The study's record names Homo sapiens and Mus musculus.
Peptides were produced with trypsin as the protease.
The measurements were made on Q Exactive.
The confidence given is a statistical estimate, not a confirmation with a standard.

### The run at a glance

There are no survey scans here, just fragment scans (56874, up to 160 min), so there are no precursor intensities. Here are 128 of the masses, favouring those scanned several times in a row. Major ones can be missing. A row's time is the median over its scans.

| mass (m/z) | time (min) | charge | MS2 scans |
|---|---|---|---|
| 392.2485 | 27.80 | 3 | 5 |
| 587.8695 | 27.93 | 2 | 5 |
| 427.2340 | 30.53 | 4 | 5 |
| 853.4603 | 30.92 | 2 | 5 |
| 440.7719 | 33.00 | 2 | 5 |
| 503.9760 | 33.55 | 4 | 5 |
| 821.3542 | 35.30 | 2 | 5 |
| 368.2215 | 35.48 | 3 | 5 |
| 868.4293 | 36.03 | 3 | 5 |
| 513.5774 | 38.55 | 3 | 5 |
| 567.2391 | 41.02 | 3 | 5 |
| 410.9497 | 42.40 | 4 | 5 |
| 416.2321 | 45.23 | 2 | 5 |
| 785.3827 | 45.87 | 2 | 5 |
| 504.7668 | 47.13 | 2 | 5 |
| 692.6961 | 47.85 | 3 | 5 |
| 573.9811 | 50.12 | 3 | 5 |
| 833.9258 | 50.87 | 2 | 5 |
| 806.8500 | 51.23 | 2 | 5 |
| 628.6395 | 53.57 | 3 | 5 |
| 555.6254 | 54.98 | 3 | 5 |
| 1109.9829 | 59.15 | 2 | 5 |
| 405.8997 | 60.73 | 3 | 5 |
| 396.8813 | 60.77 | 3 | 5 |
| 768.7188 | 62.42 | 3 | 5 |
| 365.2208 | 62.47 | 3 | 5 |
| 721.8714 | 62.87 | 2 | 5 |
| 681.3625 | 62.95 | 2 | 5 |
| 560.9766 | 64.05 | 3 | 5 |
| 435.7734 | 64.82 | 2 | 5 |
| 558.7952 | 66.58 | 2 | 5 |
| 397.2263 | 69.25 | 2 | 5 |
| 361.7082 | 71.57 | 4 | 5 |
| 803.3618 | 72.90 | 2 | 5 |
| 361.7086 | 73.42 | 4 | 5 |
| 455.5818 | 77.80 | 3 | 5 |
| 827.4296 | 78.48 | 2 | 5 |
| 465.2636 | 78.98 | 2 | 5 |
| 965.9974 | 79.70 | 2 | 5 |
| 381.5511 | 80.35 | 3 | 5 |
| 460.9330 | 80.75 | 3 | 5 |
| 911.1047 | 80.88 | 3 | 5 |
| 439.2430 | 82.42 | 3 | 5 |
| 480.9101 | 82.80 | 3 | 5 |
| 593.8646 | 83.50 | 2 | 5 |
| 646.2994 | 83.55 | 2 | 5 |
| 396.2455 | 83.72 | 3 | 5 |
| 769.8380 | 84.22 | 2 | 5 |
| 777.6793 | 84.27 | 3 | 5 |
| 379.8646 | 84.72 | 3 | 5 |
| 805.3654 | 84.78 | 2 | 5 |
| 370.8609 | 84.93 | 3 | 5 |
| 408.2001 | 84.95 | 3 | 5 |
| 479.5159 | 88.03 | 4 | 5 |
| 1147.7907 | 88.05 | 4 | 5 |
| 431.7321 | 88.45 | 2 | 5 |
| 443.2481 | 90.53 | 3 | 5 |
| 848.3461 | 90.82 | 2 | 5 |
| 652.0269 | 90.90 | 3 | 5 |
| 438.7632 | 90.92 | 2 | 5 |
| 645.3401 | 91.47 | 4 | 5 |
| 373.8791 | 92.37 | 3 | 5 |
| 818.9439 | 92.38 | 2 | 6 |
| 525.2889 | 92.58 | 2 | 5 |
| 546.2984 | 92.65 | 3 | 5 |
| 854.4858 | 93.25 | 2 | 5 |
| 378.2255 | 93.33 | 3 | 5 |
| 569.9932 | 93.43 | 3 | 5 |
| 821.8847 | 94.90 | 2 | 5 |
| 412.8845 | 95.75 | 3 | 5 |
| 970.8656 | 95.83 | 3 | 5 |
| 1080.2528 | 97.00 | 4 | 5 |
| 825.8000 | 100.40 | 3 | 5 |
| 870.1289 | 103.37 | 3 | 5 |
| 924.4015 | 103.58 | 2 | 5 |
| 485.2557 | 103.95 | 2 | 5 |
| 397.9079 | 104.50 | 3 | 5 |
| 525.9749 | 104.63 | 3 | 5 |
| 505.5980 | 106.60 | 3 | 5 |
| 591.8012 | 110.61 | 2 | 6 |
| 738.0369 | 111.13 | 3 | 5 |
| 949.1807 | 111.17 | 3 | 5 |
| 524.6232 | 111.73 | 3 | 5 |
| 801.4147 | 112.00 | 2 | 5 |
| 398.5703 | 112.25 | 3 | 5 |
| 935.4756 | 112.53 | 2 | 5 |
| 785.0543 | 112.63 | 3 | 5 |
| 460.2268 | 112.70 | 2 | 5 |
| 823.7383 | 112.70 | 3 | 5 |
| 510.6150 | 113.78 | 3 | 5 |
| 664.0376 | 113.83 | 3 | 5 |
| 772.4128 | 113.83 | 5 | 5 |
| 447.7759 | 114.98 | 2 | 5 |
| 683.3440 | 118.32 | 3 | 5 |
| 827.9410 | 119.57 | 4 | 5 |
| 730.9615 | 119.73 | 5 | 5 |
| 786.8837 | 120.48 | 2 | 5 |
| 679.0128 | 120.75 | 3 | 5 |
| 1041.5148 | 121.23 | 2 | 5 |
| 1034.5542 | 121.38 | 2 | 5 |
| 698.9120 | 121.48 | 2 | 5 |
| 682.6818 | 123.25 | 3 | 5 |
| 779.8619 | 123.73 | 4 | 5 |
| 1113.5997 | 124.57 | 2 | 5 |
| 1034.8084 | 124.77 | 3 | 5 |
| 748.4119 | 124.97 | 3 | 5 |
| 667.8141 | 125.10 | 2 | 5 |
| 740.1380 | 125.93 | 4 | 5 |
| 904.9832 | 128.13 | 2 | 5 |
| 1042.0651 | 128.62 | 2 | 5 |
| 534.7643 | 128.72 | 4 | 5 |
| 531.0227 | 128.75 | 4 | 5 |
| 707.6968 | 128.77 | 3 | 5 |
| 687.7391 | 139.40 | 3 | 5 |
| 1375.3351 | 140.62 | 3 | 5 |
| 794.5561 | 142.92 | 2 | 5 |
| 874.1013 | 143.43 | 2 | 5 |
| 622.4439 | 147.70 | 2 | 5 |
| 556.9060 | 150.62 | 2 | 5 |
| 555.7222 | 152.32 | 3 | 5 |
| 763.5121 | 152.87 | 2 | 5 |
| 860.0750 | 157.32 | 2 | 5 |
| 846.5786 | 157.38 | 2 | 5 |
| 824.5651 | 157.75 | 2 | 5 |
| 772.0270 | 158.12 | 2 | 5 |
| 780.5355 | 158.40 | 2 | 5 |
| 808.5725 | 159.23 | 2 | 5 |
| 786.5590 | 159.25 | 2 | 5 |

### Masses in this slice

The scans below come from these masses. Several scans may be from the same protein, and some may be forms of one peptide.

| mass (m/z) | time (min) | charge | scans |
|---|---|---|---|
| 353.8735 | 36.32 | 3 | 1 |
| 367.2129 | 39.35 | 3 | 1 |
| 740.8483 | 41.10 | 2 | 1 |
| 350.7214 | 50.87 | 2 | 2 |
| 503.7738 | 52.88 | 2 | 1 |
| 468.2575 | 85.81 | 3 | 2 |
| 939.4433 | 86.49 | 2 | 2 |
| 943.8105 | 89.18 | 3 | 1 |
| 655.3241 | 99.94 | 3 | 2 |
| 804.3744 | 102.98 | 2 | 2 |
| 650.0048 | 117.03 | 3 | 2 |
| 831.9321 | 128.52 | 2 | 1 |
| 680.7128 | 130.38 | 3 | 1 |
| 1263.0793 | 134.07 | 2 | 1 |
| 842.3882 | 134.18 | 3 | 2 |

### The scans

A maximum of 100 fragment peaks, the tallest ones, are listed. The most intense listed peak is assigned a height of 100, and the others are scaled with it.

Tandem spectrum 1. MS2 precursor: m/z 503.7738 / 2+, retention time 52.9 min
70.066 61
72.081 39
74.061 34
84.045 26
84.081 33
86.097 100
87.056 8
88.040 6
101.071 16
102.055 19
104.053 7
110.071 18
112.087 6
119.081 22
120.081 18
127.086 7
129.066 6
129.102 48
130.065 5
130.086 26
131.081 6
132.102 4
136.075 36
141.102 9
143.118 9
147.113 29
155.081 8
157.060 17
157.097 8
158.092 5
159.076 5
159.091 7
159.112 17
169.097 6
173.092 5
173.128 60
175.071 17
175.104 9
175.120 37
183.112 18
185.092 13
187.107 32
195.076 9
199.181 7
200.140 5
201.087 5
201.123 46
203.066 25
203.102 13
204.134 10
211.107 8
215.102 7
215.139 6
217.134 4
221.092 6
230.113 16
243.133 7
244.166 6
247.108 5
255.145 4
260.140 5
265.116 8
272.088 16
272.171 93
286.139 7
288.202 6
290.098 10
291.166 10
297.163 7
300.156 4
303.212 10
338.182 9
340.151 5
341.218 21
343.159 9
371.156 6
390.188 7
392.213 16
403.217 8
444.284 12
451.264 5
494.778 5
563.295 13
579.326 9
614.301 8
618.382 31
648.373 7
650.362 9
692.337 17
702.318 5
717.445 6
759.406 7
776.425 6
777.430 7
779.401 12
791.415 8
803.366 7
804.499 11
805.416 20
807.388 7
Ion assignments: 147.113 is y1 | 204.134 is y2 | 291.166 is y3 | 392.213 is y4 | 618.382 is y6 | 717.445 is y7 | 203.066 is b2 | 290.098 is b3 | 129.102 is y1-H2O | 130.086 is y1-NH3 | 187.107 is y2-NH3 | 272.088 is b3-H2O | 371.156 is b4-H2O | 175.071 is a2 | 72.081 is immonium V | 74.061 is immonium T | 84.081 is immonium K-NH3 | 86.097 is immonium L/I | 88.040 is immonium D
ID: SDSVLLTSGK
Probability: 0.99
Source protein: Bridge-like lipid transfer protein family member 3B (BLTP3B, A0JNW5)

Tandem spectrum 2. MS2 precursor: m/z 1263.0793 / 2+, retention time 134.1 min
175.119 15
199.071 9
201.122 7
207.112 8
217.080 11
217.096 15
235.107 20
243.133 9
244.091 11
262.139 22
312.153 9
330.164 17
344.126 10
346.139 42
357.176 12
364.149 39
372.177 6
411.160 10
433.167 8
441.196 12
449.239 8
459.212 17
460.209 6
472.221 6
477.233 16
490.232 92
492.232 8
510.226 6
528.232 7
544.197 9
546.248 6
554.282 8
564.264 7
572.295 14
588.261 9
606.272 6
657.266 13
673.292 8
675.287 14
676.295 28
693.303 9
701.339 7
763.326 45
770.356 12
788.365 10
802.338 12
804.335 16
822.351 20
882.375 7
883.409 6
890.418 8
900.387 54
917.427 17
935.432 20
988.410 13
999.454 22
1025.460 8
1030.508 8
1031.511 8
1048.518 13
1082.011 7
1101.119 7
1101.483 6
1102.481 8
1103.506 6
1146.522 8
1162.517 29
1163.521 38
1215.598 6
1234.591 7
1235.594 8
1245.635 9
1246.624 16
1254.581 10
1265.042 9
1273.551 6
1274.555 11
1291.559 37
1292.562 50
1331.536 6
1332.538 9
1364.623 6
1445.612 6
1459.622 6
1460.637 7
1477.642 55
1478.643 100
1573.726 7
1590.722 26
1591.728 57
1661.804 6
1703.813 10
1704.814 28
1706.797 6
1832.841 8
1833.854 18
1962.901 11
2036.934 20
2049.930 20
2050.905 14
Ion assignments: 262.139 is y2 | 490.232 is y4 | 676.295 is y6 | 763.326 is y7 | 900.387 is y8 | 999.454 is y9 | 1162.517 is y10 | 1291.559 is y11 | 1477.642 is y12 | 1590.722 is y13 | 1703.813 is y14 | 1832.841 is y15 | 235.107 is b2 | 364.149 is b3 | 477.233 is b4 | 564.264 is b5 | 693.303 is b6 | 822.351 is b7 | 935.432 is b8 | 1048.518 is b9 | 1234.591 is b10 | 472.221 is y4-H2O | 882.375 is y8-H2O | 1273.551 is y11-H2O | 1459.622 is y12-H2O | 217.096 is b2-H2O | 346.139 is b3-H2O | 804.335 is b7-H2O | 917.427 is b8-H2O | 1030.508 is b9-H2O | 207.112 is a2 | 449.239 is a4 | 199.071 is internal-SE-H2O | 201.122 is internal-LS | 217.080 is internal-SE | 243.133 is internal-EL | 312.153 is internal-SEL-H2O | 330.164 is internal-SEL | 344.126 is internal-PMD | 372.177 is internal-EEL | 411.160 is internal-HSGE | 1031.511 is b9-H2O 13C | 1163.521 is y10 13C | 1235.594 is b10 13C | 1292.562 is y11 13C | 1460.637 is y12-H2O 13C
ID: FSELSEELLWEYVHSGEPMDK
Probability: 0.99
Source protein: Probable bifunctional dTTP/UTP pyrophosphatase/methyltransferase protein (ASMTL, O95671)

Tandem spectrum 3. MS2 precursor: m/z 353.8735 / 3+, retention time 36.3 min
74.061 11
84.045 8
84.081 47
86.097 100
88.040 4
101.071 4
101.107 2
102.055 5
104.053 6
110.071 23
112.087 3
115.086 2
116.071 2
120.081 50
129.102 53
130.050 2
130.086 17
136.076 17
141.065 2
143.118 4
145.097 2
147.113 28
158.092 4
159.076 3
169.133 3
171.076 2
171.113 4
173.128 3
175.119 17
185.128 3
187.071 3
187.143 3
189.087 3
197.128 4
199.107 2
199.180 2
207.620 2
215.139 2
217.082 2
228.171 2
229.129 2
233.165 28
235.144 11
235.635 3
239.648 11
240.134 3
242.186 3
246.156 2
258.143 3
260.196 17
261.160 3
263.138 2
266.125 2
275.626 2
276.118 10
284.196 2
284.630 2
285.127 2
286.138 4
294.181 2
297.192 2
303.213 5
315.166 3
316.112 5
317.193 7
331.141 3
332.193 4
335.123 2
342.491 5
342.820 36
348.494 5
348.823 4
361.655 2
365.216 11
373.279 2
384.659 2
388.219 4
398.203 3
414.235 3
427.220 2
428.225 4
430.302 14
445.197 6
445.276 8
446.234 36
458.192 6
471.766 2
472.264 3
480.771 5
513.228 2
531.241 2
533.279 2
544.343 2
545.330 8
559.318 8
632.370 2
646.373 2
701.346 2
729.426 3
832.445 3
Ion assignments: 147.113 is y1 | 74.061 is y1^2+ | 260.196 is y2 | 373.279 is y3 | 187.143 is y3^2+ | 430.302 is y4 | 545.330 is y5 | 646.373 is y6 | 832.445 is y8 | 480.771 is y9^2+ | 228.171 is b2 | 414.235 is b4 | 207.620 is b4^2+ | 258.143 is b5^2+ | 129.102 is y1-H2O | 130.086 is y1-NH3 | 242.186 is y2-H2O | 471.766 is y9-H2O^2+ | 472.264 is y9-NH3^2+ | 199.107 is b4-NH3^2+ | 284.196 is internal-GII | 286.138 is internal-N[+0.9840]GI | 315.166 is internal-KAD | 84.081 is immonium K-NH3 | 86.097 is immonium L/I | 88.040 is immonium D | 101.107 is immonium K
ID: VKADTN[+0.9840]GIIK
Probability: 0.99
Source protein: ATP-dependent RNA helicase DDX19A (DDX19A, Q9NUU7)

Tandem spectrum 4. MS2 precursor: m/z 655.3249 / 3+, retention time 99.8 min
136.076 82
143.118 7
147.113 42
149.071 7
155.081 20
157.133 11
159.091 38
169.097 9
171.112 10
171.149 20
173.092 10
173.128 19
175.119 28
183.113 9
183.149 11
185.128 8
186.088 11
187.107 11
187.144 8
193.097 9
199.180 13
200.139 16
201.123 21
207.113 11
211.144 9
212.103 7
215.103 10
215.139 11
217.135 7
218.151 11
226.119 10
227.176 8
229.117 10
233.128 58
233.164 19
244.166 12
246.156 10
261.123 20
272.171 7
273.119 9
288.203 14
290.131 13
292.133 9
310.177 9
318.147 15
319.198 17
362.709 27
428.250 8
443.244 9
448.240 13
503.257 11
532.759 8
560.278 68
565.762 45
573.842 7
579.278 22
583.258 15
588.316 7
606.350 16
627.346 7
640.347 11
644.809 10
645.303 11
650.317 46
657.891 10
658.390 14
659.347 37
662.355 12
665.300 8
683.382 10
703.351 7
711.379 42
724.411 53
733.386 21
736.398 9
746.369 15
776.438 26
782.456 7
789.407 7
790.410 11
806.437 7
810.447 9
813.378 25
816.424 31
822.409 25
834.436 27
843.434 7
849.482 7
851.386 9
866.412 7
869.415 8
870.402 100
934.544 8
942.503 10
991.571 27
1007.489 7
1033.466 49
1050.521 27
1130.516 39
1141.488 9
Ion assignments: 147.113 is y1 | 218.151 is y2 | 319.198 is y3 | 448.240 is y4 | 579.278 is y5 | 650.317 is y6 | 813.378 is y7 | 870.402 is y8 | 1033.466 is y9 | 1130.516 is y10 | 565.762 is y10^2+ | 229.117 is b2 | 428.250 is b4 | 662.355 is b6 | 733.386 is b7 | 834.436 is b8 | 200.139 is y2-H2O | 816.424 is b8-H2O | 201.123 is a2 | 806.437 is a8 | 318.147 is internal-PYG | 136.076 is immonium Y
ID: LDKASFATPYGYAMETAK
Probability: 0.90
Source protein: Probable bifunctional dTTP/UTP pyrophosphatase/methyltransferase protein (ASMTL, O95671)

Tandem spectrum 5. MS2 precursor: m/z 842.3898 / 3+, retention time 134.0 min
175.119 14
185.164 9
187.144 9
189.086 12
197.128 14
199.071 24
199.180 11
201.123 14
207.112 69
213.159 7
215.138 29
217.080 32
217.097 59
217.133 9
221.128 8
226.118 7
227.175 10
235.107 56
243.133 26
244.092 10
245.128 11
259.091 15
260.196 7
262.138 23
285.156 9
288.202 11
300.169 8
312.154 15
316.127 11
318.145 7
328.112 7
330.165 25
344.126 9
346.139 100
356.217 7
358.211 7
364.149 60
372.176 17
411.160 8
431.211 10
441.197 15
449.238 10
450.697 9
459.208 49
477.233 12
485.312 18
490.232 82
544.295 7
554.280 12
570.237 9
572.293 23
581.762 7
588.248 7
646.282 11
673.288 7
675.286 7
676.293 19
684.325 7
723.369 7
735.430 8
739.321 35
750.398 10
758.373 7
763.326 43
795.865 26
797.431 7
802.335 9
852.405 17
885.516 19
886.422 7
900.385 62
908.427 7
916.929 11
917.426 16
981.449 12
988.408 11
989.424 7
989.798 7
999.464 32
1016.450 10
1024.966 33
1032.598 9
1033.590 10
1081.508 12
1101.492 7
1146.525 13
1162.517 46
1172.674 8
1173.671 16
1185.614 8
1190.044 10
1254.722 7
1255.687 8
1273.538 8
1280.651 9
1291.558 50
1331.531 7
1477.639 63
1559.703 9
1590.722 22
Same neutral mass as scan 2, at another charge and at about the same time. Shared peaks include that scan's y4, y6, y7, y8, y10, y11, y12 and y13.
Ion assignments: 262.138 is y2 | 490.232 is y4 | 676.293 is y6 | 763.326 is y7 | 900.385 is y8 | 450.697 is y8^2+ | 1162.517 is y10 | 581.762 is y10^2+ | 1291.558 is y11 | 646.282 is y11^2+ | 1477.639 is y12 | 739.321 is y12^2+ | 1590.722 is y13 | 795.865 is y13^2+ | 852.405 is y14^2+ | 916.929 is y15^2+ | 981.449 is y16^2+ | 1024.966 is y17^2+ | 1081.508 is y18^2+ | 235.107 is b2 | 364.149 is b3 | 477.233 is b4 | 1273.538 is y11-H2O | 1016.450 is y17-NH3^2+ | 217.097 is b2-H2O | 346.139 is b3-H2O | 917.426 is b8-H2O | 207.112 is a2 | 449.238 is a4 | 189.086 is internal-SE-CO | 199.071 is internal-SE-H2O | 199.180 is internal-LL-CO | 201.123 is internal-LS | 215.138 is internal-EL-CO | 217.080 is internal-SE | 227.175 is internal-LL | 243.133 is internal-EL | 259.091 is internal-EE | 300.169 is internal-LW | 312.154 is internal-SEL-H2O | 316.127 is internal-WE | 330.165 is internal-SEL | 344.126 is internal-PMD | 356.217 is internal-ELL | 372.176 is internal-EEL | 411.160 is internal-HSGE | 459.208 is internal-ELSE
ID: FSELSEELLWEYVHSGEPMDK
Probability: 0.99
Source protein: Probable bifunctional dTTP/UTP pyrophosphatase/methyltransferase protein (ASMTL, O95671)

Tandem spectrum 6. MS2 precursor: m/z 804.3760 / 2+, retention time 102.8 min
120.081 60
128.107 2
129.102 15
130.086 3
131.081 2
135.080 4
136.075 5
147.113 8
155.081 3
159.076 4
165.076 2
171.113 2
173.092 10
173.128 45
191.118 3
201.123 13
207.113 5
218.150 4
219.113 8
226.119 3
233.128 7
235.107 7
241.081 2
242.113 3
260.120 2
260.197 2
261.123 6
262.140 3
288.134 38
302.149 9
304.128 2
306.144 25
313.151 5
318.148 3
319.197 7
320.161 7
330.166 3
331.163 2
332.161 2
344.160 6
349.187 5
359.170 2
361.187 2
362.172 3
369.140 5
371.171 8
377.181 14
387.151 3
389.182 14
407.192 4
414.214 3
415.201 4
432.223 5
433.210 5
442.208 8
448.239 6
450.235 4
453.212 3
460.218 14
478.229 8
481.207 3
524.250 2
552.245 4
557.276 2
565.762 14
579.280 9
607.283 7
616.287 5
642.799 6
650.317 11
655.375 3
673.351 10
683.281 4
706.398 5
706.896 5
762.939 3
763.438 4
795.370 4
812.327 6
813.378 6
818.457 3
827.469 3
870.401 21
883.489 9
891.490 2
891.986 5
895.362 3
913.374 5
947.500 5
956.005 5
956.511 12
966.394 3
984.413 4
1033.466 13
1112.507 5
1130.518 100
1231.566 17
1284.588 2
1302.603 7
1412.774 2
Relative to scan 4, this peptide measures about 356.22 Da lighter. Shared peaks include scan 4's y4, y5, y6, y7, y8, y9, y10 and y10^2+. Moved by the same mass: that scan's b6 to 306.144 (b3 here), b8 to 478.229 (b5 here).
Ion assignments: 147.113 is y1 | 218.150 is y2 | 319.197 is y3 | 448.239 is y4 | 579.280 is y5 | 650.317 is y6 | 813.378 is y7 | 407.192 is y7^2+ | 870.401 is y8 | 1033.466 is y9 | 1130.518 is y10 | 565.762 is y10^2+ | 1231.566 is y11 | 616.287 is y11^2+ | 1302.603 is y12 | 159.076 is b2 | 306.144 is b3 | 377.181 is b4 | 478.229 is b5 | 795.370 is b8 | 129.102 is y1-H2O | 130.086 is y1-NH3 | 201.123 is y2-NH3 | 1112.507 is y10-H2O | 607.283 is y11-H2O^2+ | 1284.588 is y12-H2O | 642.799 is y12-H2O^2+ | 288.134 is b3-H2O | 359.170 is b4-H2O | 460.218 is b5-H2O | 557.276 is b6-H2O | 131.081 is a2 | 349.187 is a4 | 450.235 is a5 | 155.081 is internal-AT-H2O | 173.092 is internal-AT | 191.118 is internal-FA-CO | 207.113 is internal-SF-CO | 219.113 is internal-FA | 233.128 is internal-PY-CO | 235.107 is internal-SF | 261.123 is internal-PY | 302.149 is internal-FAT-H2O | 320.161 is internal-FAT | 344.160 is internal-TPY-H2O | 362.172 is internal-TPY | 433.210 is internal-ATPY | 481.207 is internal-PYGY | 552.245 is internal-PYGYA | 683.281 is internal-PYGYAM | 120.081 is immonium F | 136.075 is immonium Y
ID: ASFATPYGYAMETAK
Probability: 0.99
Source protein: Probable bifunctional dTTP/UTP pyrophosphatase/methyltransferase protein (ASMTL, O95671)

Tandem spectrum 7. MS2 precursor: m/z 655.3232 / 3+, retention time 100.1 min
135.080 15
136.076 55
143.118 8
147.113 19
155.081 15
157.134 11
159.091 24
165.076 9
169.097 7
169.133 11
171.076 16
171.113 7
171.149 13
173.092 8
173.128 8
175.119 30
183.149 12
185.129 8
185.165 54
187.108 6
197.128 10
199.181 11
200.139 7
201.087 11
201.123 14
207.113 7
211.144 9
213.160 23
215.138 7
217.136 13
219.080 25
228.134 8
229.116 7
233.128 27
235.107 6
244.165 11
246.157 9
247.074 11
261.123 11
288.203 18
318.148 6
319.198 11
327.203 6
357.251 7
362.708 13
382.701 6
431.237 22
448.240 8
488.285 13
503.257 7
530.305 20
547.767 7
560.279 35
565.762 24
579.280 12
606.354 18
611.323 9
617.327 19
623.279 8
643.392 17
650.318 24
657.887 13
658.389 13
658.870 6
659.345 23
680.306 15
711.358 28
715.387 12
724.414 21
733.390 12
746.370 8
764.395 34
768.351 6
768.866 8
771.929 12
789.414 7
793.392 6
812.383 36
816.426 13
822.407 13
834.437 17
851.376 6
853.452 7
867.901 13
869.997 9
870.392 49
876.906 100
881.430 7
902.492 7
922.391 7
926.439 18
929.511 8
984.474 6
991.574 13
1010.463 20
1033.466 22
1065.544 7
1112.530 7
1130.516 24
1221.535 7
Same precursor as scan 4 and at about the same time. Recurring here: scan 4's y3, y4, y5, y6, y8, y9, y10 and y10^2+.
Ion assignments: 147.113 is y1 | 319.198 is y3 | 448.240 is y4 | 579.280 is y5 | 650.318 is y6 | 870.392 is y8 | 1033.466 is y9 | 1130.516 is y10 | 565.762 is y10^2+ | 229.116 is b2 | 733.390 is b7 | 834.437 is b8 | 200.139 is y2-H2O | 816.426 is b8-H2O | 201.123 is a2 | 318.148 is internal-PYG | 136.076 is immonium Y
ID: LDKASFATPYGYAMETAK
Probability: 0.99
Source protein: Probable bifunctional dTTP/UTP pyrophosphatase/methyltransferase protein (ASMTL, O95671)

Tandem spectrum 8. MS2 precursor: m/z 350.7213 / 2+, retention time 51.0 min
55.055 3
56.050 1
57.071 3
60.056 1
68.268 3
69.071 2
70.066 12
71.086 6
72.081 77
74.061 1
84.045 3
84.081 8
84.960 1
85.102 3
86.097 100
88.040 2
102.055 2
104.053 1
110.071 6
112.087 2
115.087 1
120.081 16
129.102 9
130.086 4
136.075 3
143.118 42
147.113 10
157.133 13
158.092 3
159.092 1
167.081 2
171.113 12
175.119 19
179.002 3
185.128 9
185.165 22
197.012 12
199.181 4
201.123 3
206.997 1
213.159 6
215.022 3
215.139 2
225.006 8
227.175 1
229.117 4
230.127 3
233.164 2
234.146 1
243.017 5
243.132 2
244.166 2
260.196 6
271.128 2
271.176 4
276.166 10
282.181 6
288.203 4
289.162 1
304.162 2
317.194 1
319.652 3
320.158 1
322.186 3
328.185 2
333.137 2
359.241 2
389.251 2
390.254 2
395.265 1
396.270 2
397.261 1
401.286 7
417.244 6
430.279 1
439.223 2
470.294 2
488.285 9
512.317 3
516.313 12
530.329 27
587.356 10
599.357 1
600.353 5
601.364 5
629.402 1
Ion assignments: 147.113 is y1 | 417.244 is y4 | 530.329 is y5 | 601.364 is y6 | 171.113 is b2 | 129.102 is y1-H2O | 130.086 is y1-NH3 | 143.118 is a2 | 157.133 is internal-AL-CO | 185.128 is internal-AL | 185.165 is internal-LV-CO | 213.159 is internal-LV | 72.081 is immonium V | 84.081 is immonium K-NH3 | 86.097 is immonium L/I
ID: VALVNGK
Probability: 0.90
Source protein: a variant or close relative of Zinc finger CCCH-type antiviral protein 1 (ZC3HAV1, Q7Z2W4)

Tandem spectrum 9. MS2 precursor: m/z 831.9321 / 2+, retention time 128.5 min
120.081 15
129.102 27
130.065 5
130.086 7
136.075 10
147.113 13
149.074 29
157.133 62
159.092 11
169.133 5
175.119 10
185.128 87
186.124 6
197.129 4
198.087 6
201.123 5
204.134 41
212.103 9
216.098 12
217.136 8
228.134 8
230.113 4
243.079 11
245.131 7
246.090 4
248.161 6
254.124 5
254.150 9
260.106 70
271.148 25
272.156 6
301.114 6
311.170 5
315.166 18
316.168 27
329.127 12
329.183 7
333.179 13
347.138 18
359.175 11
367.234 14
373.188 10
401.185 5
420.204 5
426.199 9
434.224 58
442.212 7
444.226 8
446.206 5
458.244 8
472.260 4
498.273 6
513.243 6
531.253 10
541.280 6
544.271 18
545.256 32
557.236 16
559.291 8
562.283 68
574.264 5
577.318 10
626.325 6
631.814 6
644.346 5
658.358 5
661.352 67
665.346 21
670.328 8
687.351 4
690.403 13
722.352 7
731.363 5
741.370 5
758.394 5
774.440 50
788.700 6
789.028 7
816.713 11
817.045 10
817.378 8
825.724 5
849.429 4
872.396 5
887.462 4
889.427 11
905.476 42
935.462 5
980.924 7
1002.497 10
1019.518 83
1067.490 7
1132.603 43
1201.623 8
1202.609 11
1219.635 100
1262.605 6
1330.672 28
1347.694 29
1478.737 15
Ion assignments: 147.113 is y1 | 204.134 is y2 | 333.179 is y3 | 434.224 is y4 | 562.283 is y5 | 661.352 is y6 | 774.440 is y7 | 905.476 is y8 | 1019.518 is y9 | 1132.603 is y10 | 1219.635 is y11 | 1347.694 is y12 | 1478.737 is y13 | 185.128 is b2 | 316.168 is b3 | 444.226 is b4 | 644.346 is b6 | 889.427 is b8 | 129.102 is y1-H2O | 130.086 is y1-NH3 | 186.124 is y2-H2O | 315.166 is y3-H2O | 544.271 is y5-H2O | 545.256 is y5-NH3 | 887.462 is y8-H2O | 1201.623 is y11-H2O | 1202.609 is y11-NH3 | 665.346 is y12-H2O^2+ | 731.363 is y13-NH3^2+ | 513.243 is b5-H2O | 872.396 is b8-NH3 | 157.133 is a2 | 198.087 is internal-QS-H2O | 201.123 is internal-SL | 212.103 is internal-QT-H2O | 216.098 is internal-QS | 217.136 is internal-LM-CO | 228.134 is internal-LN | 230.113 is internal-QT | 245.131 is internal-LM | 246.090 is internal-NM | 260.106 is internal-MQ | 311.170 is internal-QSL-H2O | 329.127 is internal-MQS-H2O | 329.183 is internal-QSL | 347.138 is internal-MQS | 359.175 is internal-LNM | 373.188 is internal-LMQ | 446.206 is internal-SLNM | 458.244 is internal-NMLV | 472.260 is internal-LNML
ID: ALMQSLNMLVQTEGK
Probability: 0.99
Source protein: Probable bifunctional dTTP/UTP pyrophosphatase/methyltransferase protein (ASMTL, O95671)

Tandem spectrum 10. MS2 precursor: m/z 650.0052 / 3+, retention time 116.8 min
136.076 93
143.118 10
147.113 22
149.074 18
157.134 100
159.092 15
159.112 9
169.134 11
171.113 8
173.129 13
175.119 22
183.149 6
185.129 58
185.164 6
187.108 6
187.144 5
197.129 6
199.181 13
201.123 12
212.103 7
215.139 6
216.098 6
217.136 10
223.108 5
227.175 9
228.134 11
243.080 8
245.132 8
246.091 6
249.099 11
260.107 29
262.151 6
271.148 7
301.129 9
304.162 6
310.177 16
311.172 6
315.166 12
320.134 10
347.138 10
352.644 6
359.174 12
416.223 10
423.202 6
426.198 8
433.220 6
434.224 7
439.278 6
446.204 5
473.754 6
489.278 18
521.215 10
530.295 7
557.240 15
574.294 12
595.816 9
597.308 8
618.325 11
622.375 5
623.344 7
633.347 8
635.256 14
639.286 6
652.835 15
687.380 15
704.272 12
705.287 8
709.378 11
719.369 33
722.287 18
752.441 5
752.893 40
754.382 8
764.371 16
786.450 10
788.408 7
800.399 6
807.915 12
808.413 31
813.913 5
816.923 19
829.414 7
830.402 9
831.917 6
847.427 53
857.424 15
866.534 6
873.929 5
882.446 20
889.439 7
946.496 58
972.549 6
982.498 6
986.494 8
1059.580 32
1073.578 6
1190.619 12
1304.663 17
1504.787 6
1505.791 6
Against scan 9, the neutral mass is about 285.14 Da heavier. The peaks in common include that scan's b2. Shifted by that mass: that scan's y2 to 489.278 (y4 here), y3 to 618.325 (y5 here), y4 to 719.369 (y6 here), y5 to 847.427 (y7 here), y6 to 946.496 (y8 here).
Ion assignments: 175.119 is y1 | 304.162 is y2 | 489.278 is y4 | 618.325 is y5 | 719.369 is y6 | 847.427 is y7 | 946.496 is y8 | 473.754 is y8^2+ | 1059.580 is y9 | 530.295 is y9^2+ | 1190.619 is y10 | 595.816 is y10^2+ | 1304.663 is y11 | 652.835 is y11^2+ | 709.378 is y12^2+ | 1504.787 is y13 | 752.893 is y13^2+ | 816.923 is y14^2+ | 882.446 is y15^2+ | 185.129 is b2 | 829.414 is y7-H2O | 830.402 is y7-NH3 | 807.915 is y14-H2O^2+ | 808.413 is y14-NH3^2+ | 873.929 is y15-NH3^2+ | 813.913 is b15-H2O^2+ | 157.134 is a2 | 173.129 is internal-SL-CO | 201.123 is internal-SL | 216.098 is internal-QS | 217.136 is internal-LM-CO | 228.134 is internal-LN | 245.132 is internal-LM | 246.091 is internal-NM | 260.107 is internal-MQ | 315.166 is internal-SLN | 347.138 is internal-MQS | 359.174 is internal-LNM | 446.204 is internal-SLNM | 1505.791 is y13 13C
ID: ALMQSLNMLVQTEGKER
Probability: 0.99
Source protein: Probable bifunctional dTTP/UTP pyrophosphatase/methyltransferase protein (ASMTL, O95671)
Looks chimeric with: LLTWVIGTGSPR, charge 2, m/z 650.37; its peaks: 227.175 is b2 | 416.223 is y4 | 574.294 is y6 | 687.380 is y7 | 786.450 is y8 | 1073.578 is y10

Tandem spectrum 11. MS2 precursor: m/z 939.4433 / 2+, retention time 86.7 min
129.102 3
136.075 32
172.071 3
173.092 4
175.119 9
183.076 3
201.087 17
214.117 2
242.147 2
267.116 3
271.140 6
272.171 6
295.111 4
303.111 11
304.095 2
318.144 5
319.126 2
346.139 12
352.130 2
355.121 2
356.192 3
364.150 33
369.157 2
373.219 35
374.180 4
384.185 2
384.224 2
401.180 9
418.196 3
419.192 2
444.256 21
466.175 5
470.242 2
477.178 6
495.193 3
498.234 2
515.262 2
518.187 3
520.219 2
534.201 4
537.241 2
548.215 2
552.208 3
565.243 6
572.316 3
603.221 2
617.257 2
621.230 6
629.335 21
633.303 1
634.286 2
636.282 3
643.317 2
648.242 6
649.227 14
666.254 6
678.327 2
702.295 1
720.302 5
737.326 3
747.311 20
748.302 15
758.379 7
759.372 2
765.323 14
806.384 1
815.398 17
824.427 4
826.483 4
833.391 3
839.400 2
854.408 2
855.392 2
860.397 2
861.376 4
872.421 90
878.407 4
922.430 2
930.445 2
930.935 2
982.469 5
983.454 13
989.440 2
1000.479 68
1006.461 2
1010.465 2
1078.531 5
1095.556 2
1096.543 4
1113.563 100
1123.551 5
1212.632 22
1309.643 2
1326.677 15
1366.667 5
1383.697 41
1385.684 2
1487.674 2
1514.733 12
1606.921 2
Ion assignments: 175.119 is y1 | 373.219 is y3 | 444.256 is y4 | 572.316 is y5 | 629.335 is y6 | 758.379 is y7 | 815.398 is y8 | 872.421 is y9 | 1000.479 is y10 | 1113.563 is y11 | 1212.632 is y12 | 1326.677 is y13 | 1383.697 is y14 | 1514.733 is y15 | 839.400 is y16^2+ | 201.087 is b2 | 364.150 is b3 | 495.193 is b4 | 552.208 is b5 | 666.254 is b6 | 765.323 is b7 | 878.407 is b8 | 1006.461 is b9 | 356.192 is y3-NH3 | 854.408 is y9-H2O | 855.392 is y9-NH3 | 982.469 is y10-H2O | 983.454 is y10-NH3 | 1095.556 is y11-H2O | 1096.543 is y11-NH3 | 1309.643 is y13-NH3 | 1366.667 is y14-NH3 | 183.076 is b2-H2O | 346.139 is b3-H2O | 477.178 is b4-H2O | 534.201 is b5-H2O | 648.242 is b6-H2O | 649.227 is b6-NH3 | 747.311 is b7-H2O | 748.302 is b7-NH3 | 860.397 is b8-H2O | 861.376 is b8-NH3 | 989.440 is b9-NH3 | 173.092 is a2 | 737.326 is a7 | 930.445 is parent-H2O^2+ | 930.935 is parent-NH3^2+ | 172.071 is internal-GN | 214.117 is internal-NV | 242.147 is internal-LQ | 267.116 is internal-YM-CO | 271.140 is internal-GNV | 295.111 is internal-YM | 303.111 is internal-MGN | 352.130 is internal-YMG | 384.224 is internal-GNVL | 466.175 is internal-YMGN | 136.075 is immonium Y
ID: EAYMGNVLQGGEGQAPTR
Probability: 0.99
Source protein: Acetyl-CoA acetyltransferase, mitochondrial (ACAT1, P24752)

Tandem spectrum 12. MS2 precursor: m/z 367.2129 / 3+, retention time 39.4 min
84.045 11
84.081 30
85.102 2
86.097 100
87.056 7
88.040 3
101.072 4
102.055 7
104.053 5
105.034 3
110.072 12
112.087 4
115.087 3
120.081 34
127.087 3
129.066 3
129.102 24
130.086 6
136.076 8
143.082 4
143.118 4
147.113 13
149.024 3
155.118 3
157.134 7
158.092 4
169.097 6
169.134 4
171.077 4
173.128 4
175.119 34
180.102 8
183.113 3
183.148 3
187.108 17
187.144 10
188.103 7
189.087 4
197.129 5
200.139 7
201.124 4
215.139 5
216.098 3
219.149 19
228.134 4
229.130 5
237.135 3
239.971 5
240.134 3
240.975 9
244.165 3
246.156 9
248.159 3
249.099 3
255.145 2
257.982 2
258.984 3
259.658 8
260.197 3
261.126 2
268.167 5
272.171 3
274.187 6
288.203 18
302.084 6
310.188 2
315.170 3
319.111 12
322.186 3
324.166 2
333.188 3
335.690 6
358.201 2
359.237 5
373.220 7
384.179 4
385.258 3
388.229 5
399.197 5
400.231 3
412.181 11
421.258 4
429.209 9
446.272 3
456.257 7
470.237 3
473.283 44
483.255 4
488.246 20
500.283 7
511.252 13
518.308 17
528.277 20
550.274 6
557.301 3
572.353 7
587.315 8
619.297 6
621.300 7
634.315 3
Ion assignments: 175.119 is y1 | 246.156 is y2 | 359.237 is y3 | 473.283 is y4 | 572.353 is y5 | 200.139 is b2 | 315.170 is b3 | 429.209 is b4 | 528.277 is b5 | 158.092 is y1-NH3 | 229.130 is y2-NH3 | 456.257 is y4-NH3 | 183.113 is b2-NH3 | 412.181 is b4-NH3 | 511.252 is b5-NH3 | 500.283 is a5 | 84.081 is immonium K-NH3 | 86.097 is immonium L/I | 87.056 is immonium N | 88.040 is immonium D | 112.087 is immonium R-NH3
ID: KADNVVNIAR
Probability: 0.99
Source protein: Nuclear pore complex protein Nup205 (NUP205, Q92621)

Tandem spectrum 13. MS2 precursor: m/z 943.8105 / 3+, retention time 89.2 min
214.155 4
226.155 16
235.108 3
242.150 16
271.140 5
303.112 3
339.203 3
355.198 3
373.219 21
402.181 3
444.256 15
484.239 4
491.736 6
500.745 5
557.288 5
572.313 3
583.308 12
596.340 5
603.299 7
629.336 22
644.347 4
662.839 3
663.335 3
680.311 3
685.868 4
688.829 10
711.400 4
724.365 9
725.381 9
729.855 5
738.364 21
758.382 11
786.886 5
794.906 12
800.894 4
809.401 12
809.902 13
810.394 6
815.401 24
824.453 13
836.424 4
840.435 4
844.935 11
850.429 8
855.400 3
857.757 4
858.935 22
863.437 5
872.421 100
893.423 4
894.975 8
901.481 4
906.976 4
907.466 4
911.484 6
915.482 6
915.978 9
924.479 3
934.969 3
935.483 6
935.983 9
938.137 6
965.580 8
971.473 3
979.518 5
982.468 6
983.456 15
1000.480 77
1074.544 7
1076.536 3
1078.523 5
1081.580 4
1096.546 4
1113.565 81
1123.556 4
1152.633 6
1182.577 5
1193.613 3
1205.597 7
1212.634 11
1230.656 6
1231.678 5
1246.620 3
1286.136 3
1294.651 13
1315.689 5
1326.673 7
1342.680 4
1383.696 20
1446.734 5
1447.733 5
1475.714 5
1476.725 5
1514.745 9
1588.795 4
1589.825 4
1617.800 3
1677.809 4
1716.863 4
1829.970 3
Relative to scan 11, this peptide measures about 951.54 Da heavier. Shared peaks include scan 11's y8, y9, y10, y11, y12, y13, y14 and y15. Shifted by that mass: scan 11's b2 to 1152.633 (b11 here), b3 to 1315.689 (b12 here), b4 to 1446.734 (b13 here), b6 to 1617.800 (b15 here), b7 to 1716.863 (b16 here).
Ion assignments: 373.219 is y3 | 444.256 is y4 | 572.313 is y5 | 629.336 is y6 | 758.382 is y7 | 815.401 is y8 | 872.421 is y9 | 1000.480 is y10 | 500.745 is y10^2+ | 1113.565 is y11 | 557.288 is y11^2+ | 1212.634 is y12 | 1326.673 is y13 | 1383.696 is y14 | 1514.745 is y15 | 1677.809 is y16 | 1294.651 is y24^2+ | 242.150 is b3 | 339.203 is b4 | 596.340 is b6 | 725.381 is b7 | 824.453 is b8 | 1081.580 is b10 | 1152.633 is b11 | 1315.689 is b12 | 1446.734 is b13 | 1617.800 is b15 | 809.401 is b15^2+ | 1716.863 is b16 | 858.935 is b16^2+ | 915.482 is b17^2+ | 979.518 is b18^2+ | 855.400 is y9-NH3 | 982.468 is y10-H2O | 983.456 is y10-NH3 | 491.736 is y10-H2O^2+ | 1096.546 is y11-NH3 | 1286.136 is y24-NH3^2+ | 1342.680 is y25-NH3^2+ | 800.894 is b15-NH3^2+ | 850.429 is b16-NH3^2+ | 214.155 is a3 | 938.137 is parent-NH3^3+ | 226.155 is internal-PK | 235.108 is internal-AY | 271.140 is internal-GNV | 303.112 is internal-MGN | 355.198 is internal-PKE | 402.181 is internal-MGNV | 484.239 is internal-PKEE | 583.308 is internal-PKEEV | 711.400 is internal-PKEEVK | 809.902 is b15^2+ 13C | 915.978 is b17^2+ 13C | 1447.733 is b13 13C
ID: AGIPKEEVKEAYMGNVLQGGEGQAPTR
Probability: 0.99
Source protein: Acetyl-CoA acetyltransferase, mitochondrial (ACAT1, P24752)

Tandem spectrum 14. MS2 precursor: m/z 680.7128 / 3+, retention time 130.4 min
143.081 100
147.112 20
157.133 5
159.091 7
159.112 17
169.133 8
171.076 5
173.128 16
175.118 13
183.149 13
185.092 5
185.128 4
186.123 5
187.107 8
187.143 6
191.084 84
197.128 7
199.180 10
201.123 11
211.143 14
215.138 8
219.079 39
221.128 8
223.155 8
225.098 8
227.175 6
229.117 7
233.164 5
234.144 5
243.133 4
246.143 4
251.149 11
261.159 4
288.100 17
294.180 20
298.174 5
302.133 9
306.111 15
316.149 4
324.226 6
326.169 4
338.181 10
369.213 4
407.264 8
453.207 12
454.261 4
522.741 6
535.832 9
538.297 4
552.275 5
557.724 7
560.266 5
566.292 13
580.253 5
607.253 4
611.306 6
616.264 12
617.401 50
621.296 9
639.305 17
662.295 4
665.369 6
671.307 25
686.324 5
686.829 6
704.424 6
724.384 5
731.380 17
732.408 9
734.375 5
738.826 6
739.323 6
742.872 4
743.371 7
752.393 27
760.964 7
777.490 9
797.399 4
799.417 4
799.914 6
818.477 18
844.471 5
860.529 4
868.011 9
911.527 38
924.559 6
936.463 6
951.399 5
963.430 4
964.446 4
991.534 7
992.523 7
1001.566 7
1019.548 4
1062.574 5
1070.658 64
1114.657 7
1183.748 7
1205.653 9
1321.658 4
Ion assignments: 147.112 is y1 | 294.180 is y2 | 407.264 is y3 | 617.401 is y5 | 860.529 is y7 | 1070.658 is y9 | 535.832 is y9^2+ | 1183.748 is y10 | 704.424 is y12^2+ | 760.964 is y13^2+ | 818.477 is y14^2+ | 868.011 is y15^2+ | 911.527 is y16^2+ | 219.079 is b2 | 306.111 is b3 | 288.100 is b3-H2O | 191.084 is a2 | 302.133 is internal-SVD | 316.149 is internal-DLS | 324.226 is internal-IPL | 326.169 is internal-DPL | 338.181 is internal-LSH | 453.207 is internal-DLSH
ID: SMSVDLSHIPLKDPLLFK
Probability: 0.99
Source protein: Bridge-like lipid transfer protein family member 3B (BLTP3B, A0JNW5)

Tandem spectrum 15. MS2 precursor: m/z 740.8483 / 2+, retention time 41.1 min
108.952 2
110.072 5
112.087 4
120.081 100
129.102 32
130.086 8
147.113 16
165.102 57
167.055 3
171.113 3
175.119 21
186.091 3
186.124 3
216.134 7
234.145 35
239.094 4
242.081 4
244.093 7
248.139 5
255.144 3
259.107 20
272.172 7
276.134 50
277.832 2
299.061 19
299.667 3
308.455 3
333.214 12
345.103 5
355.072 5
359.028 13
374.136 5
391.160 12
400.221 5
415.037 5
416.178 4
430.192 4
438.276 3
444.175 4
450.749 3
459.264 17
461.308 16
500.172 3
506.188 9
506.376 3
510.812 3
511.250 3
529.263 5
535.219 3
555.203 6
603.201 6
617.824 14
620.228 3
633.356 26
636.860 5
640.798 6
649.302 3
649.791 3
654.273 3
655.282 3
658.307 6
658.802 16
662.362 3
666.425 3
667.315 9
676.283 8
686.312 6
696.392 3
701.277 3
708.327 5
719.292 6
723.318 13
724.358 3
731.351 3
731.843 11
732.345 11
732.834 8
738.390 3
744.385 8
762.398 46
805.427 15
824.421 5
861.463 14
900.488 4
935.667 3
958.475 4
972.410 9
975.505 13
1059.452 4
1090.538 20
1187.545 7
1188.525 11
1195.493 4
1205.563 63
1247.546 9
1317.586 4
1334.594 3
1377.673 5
Ion assignments: 147.113 is y1 | 234.145 is y2 | 333.214 is y3 | 461.308 is y4 | 633.356 is y6 | 762.398 is y7 | 861.463 is y8 | 975.505 is y9 | 1090.538 is y10 | 1205.563 is y11 | 667.315 is y12^2+ | 276.134 is b2 | 391.160 is b3 | 506.188 is b4 | 620.228 is b5 | 719.292 is b6 | 1247.546 is b11 | 1334.594 is b12 | 129.102 is y1-H2O | 130.086 is y1-NH3 | 216.134 is y2-H2O | 744.385 is y7-H2O | 958.475 is y9-NH3 | 1187.545 is y11-H2O | 658.307 is y12-H2O^2+ | 259.107 is b2-NH3 | 374.136 is b3-NH3 | 603.201 is b5-NH3 | 248.139 is a2 | 731.843 is parent-H2O^2+ | 244.093 is internal-QD | 345.103 is internal-DDN | 400.221 is internal-GDKV | 430.192 is internal-EGDK | 444.175 is internal-DDNV | 120.081 is immonium F | 732.345 is parent-H2O^2+ 13C
ID: FQDDNVEGDKVSK
Probability: 0.99
Source protein: Nuclear pore complex protein Nup205 (NUP205, Q92621)

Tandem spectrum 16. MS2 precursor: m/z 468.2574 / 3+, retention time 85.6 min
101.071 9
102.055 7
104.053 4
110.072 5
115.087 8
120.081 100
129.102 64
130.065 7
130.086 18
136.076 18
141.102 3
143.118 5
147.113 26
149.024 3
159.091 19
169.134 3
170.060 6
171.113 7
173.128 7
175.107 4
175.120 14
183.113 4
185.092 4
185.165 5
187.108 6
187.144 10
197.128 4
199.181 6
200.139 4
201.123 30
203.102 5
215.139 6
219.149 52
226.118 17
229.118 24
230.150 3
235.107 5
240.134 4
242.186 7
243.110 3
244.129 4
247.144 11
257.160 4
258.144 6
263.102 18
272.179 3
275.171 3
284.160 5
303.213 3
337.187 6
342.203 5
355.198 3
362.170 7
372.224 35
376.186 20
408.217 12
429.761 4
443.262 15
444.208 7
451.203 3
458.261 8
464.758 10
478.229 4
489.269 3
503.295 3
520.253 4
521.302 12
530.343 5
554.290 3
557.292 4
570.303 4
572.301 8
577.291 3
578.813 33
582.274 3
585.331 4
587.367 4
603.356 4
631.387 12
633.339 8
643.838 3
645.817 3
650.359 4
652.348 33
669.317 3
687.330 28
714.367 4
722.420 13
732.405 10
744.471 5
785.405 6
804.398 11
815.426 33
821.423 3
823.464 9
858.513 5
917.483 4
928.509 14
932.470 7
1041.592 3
Ion assignments: 147.113 is y1 | 275.171 is y2 | 372.224 is y3 | 443.262 is y4 | 572.301 is y5 | 687.330 is y6 | 815.426 is y7 | 408.217 is y7^2+ | 928.509 is y8 | 464.758 is y8^2+ | 1041.592 is y9 | 521.302 is y9^2+ | 578.813 is y10^2+ | 652.348 is y11^2+ | 247.144 is b2 | 362.170 is b3 | 129.102 is y1-H2O | 130.086 is y1-NH3 | 257.160 is y2-H2O | 258.144 is y2-NH3 | 355.198 is y3-NH3 | 554.290 is y5-H2O | 669.317 is y6-H2O | 570.303 is y10-NH3^2+ | 643.838 is y11-NH3^2+ | 219.149 is a2 | 201.123 is internal-DL-CO | 226.118 is internal-PQ | 229.118 is internal-DL | 235.107 is internal-FD-CO | 242.186 is internal-LK | 244.129 is internal-KD | 263.102 is internal-FD | 342.203 is internal-DLL | 376.186 is internal-FDL | 444.208 is internal-KDEA | 489.269 is internal-FDLL | 101.071 is immonium Q | 102.055 is immonium E | 120.081 is immonium F
ID: VFDLLKDEAPQK
Probability: 0.99
Source protein: Probable bifunctional dTTP/UTP pyrophosphatase/methyltransferase protein (ASMTL, O95671)

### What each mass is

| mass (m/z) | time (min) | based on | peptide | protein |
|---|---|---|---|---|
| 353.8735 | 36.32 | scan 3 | VKADTN[+0.9840]GIIK | DDX19A |
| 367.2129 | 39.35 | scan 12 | KADNVVNIAR | NUP205 |
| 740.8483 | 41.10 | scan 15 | FQDDNVEGDKVSK | NUP205 |
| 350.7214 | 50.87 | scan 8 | VALVNGK | a variant or close relative of ZC3HAV1 |
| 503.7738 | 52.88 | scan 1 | SDSVLLTSGK | BLTP3B |
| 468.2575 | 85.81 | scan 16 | VFDLLKDEAPQK | ASMTL |
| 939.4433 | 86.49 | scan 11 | EAYMGNVLQGGEGQAPTR | ACAT1 |
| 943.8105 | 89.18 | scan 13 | AGIPKEEVKEAYMGNVLQGGEGQAPTR | ACAT1 |
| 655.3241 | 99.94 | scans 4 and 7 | LDKASFATPYGYAMETAK | ASMTL |
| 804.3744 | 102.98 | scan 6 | ASFATPYGYAMETAK | ASMTL |
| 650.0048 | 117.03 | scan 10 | ALMQSLNMLVQTEGKER | ASMTL |
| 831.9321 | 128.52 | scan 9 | ALMQSLNMLVQTEGK | ASMTL |
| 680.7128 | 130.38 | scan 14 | SMSVDLSHIPLKDPLLFK | BLTP3B |
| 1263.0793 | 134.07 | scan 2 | FSELSEELLWEYVHSGEPMDK | ASMTL |
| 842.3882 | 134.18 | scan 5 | FSELSEELLWEYVHSGEPMDK | ASMTL |

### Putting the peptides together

- Scans 1 and 14: 2 peptides of Bridge-like lipid transfer protein family member 3B (BLTP3B, A0JNW5). These scans cover residues 933-950 and 1377-1386 of its 1464 residues.
- Scans 2, 4, 5, 6, 7, 9, 10 and 16: 6 peptides of Probable bifunctional dTTP/UTP pyrophosphatase/methyltransferase protein (ASMTL, O95671). These scans cover residues 46-63, 152-172, 309-320 and 569-585 of its 621 residues.
- Scans 11 and 13: 2 peptides of Acetyl-CoA acetyltransferase, mitochondrial (ACAT1, P24752). These scans cover residues 79-105 of its 427 residues.
- Scans 12 and 15: 2 peptides of Nuclear pore complex protein Nup205 (NUP205, Q92621). These scans cover residues 892-901 and 1733-1745 of its 2012 residues.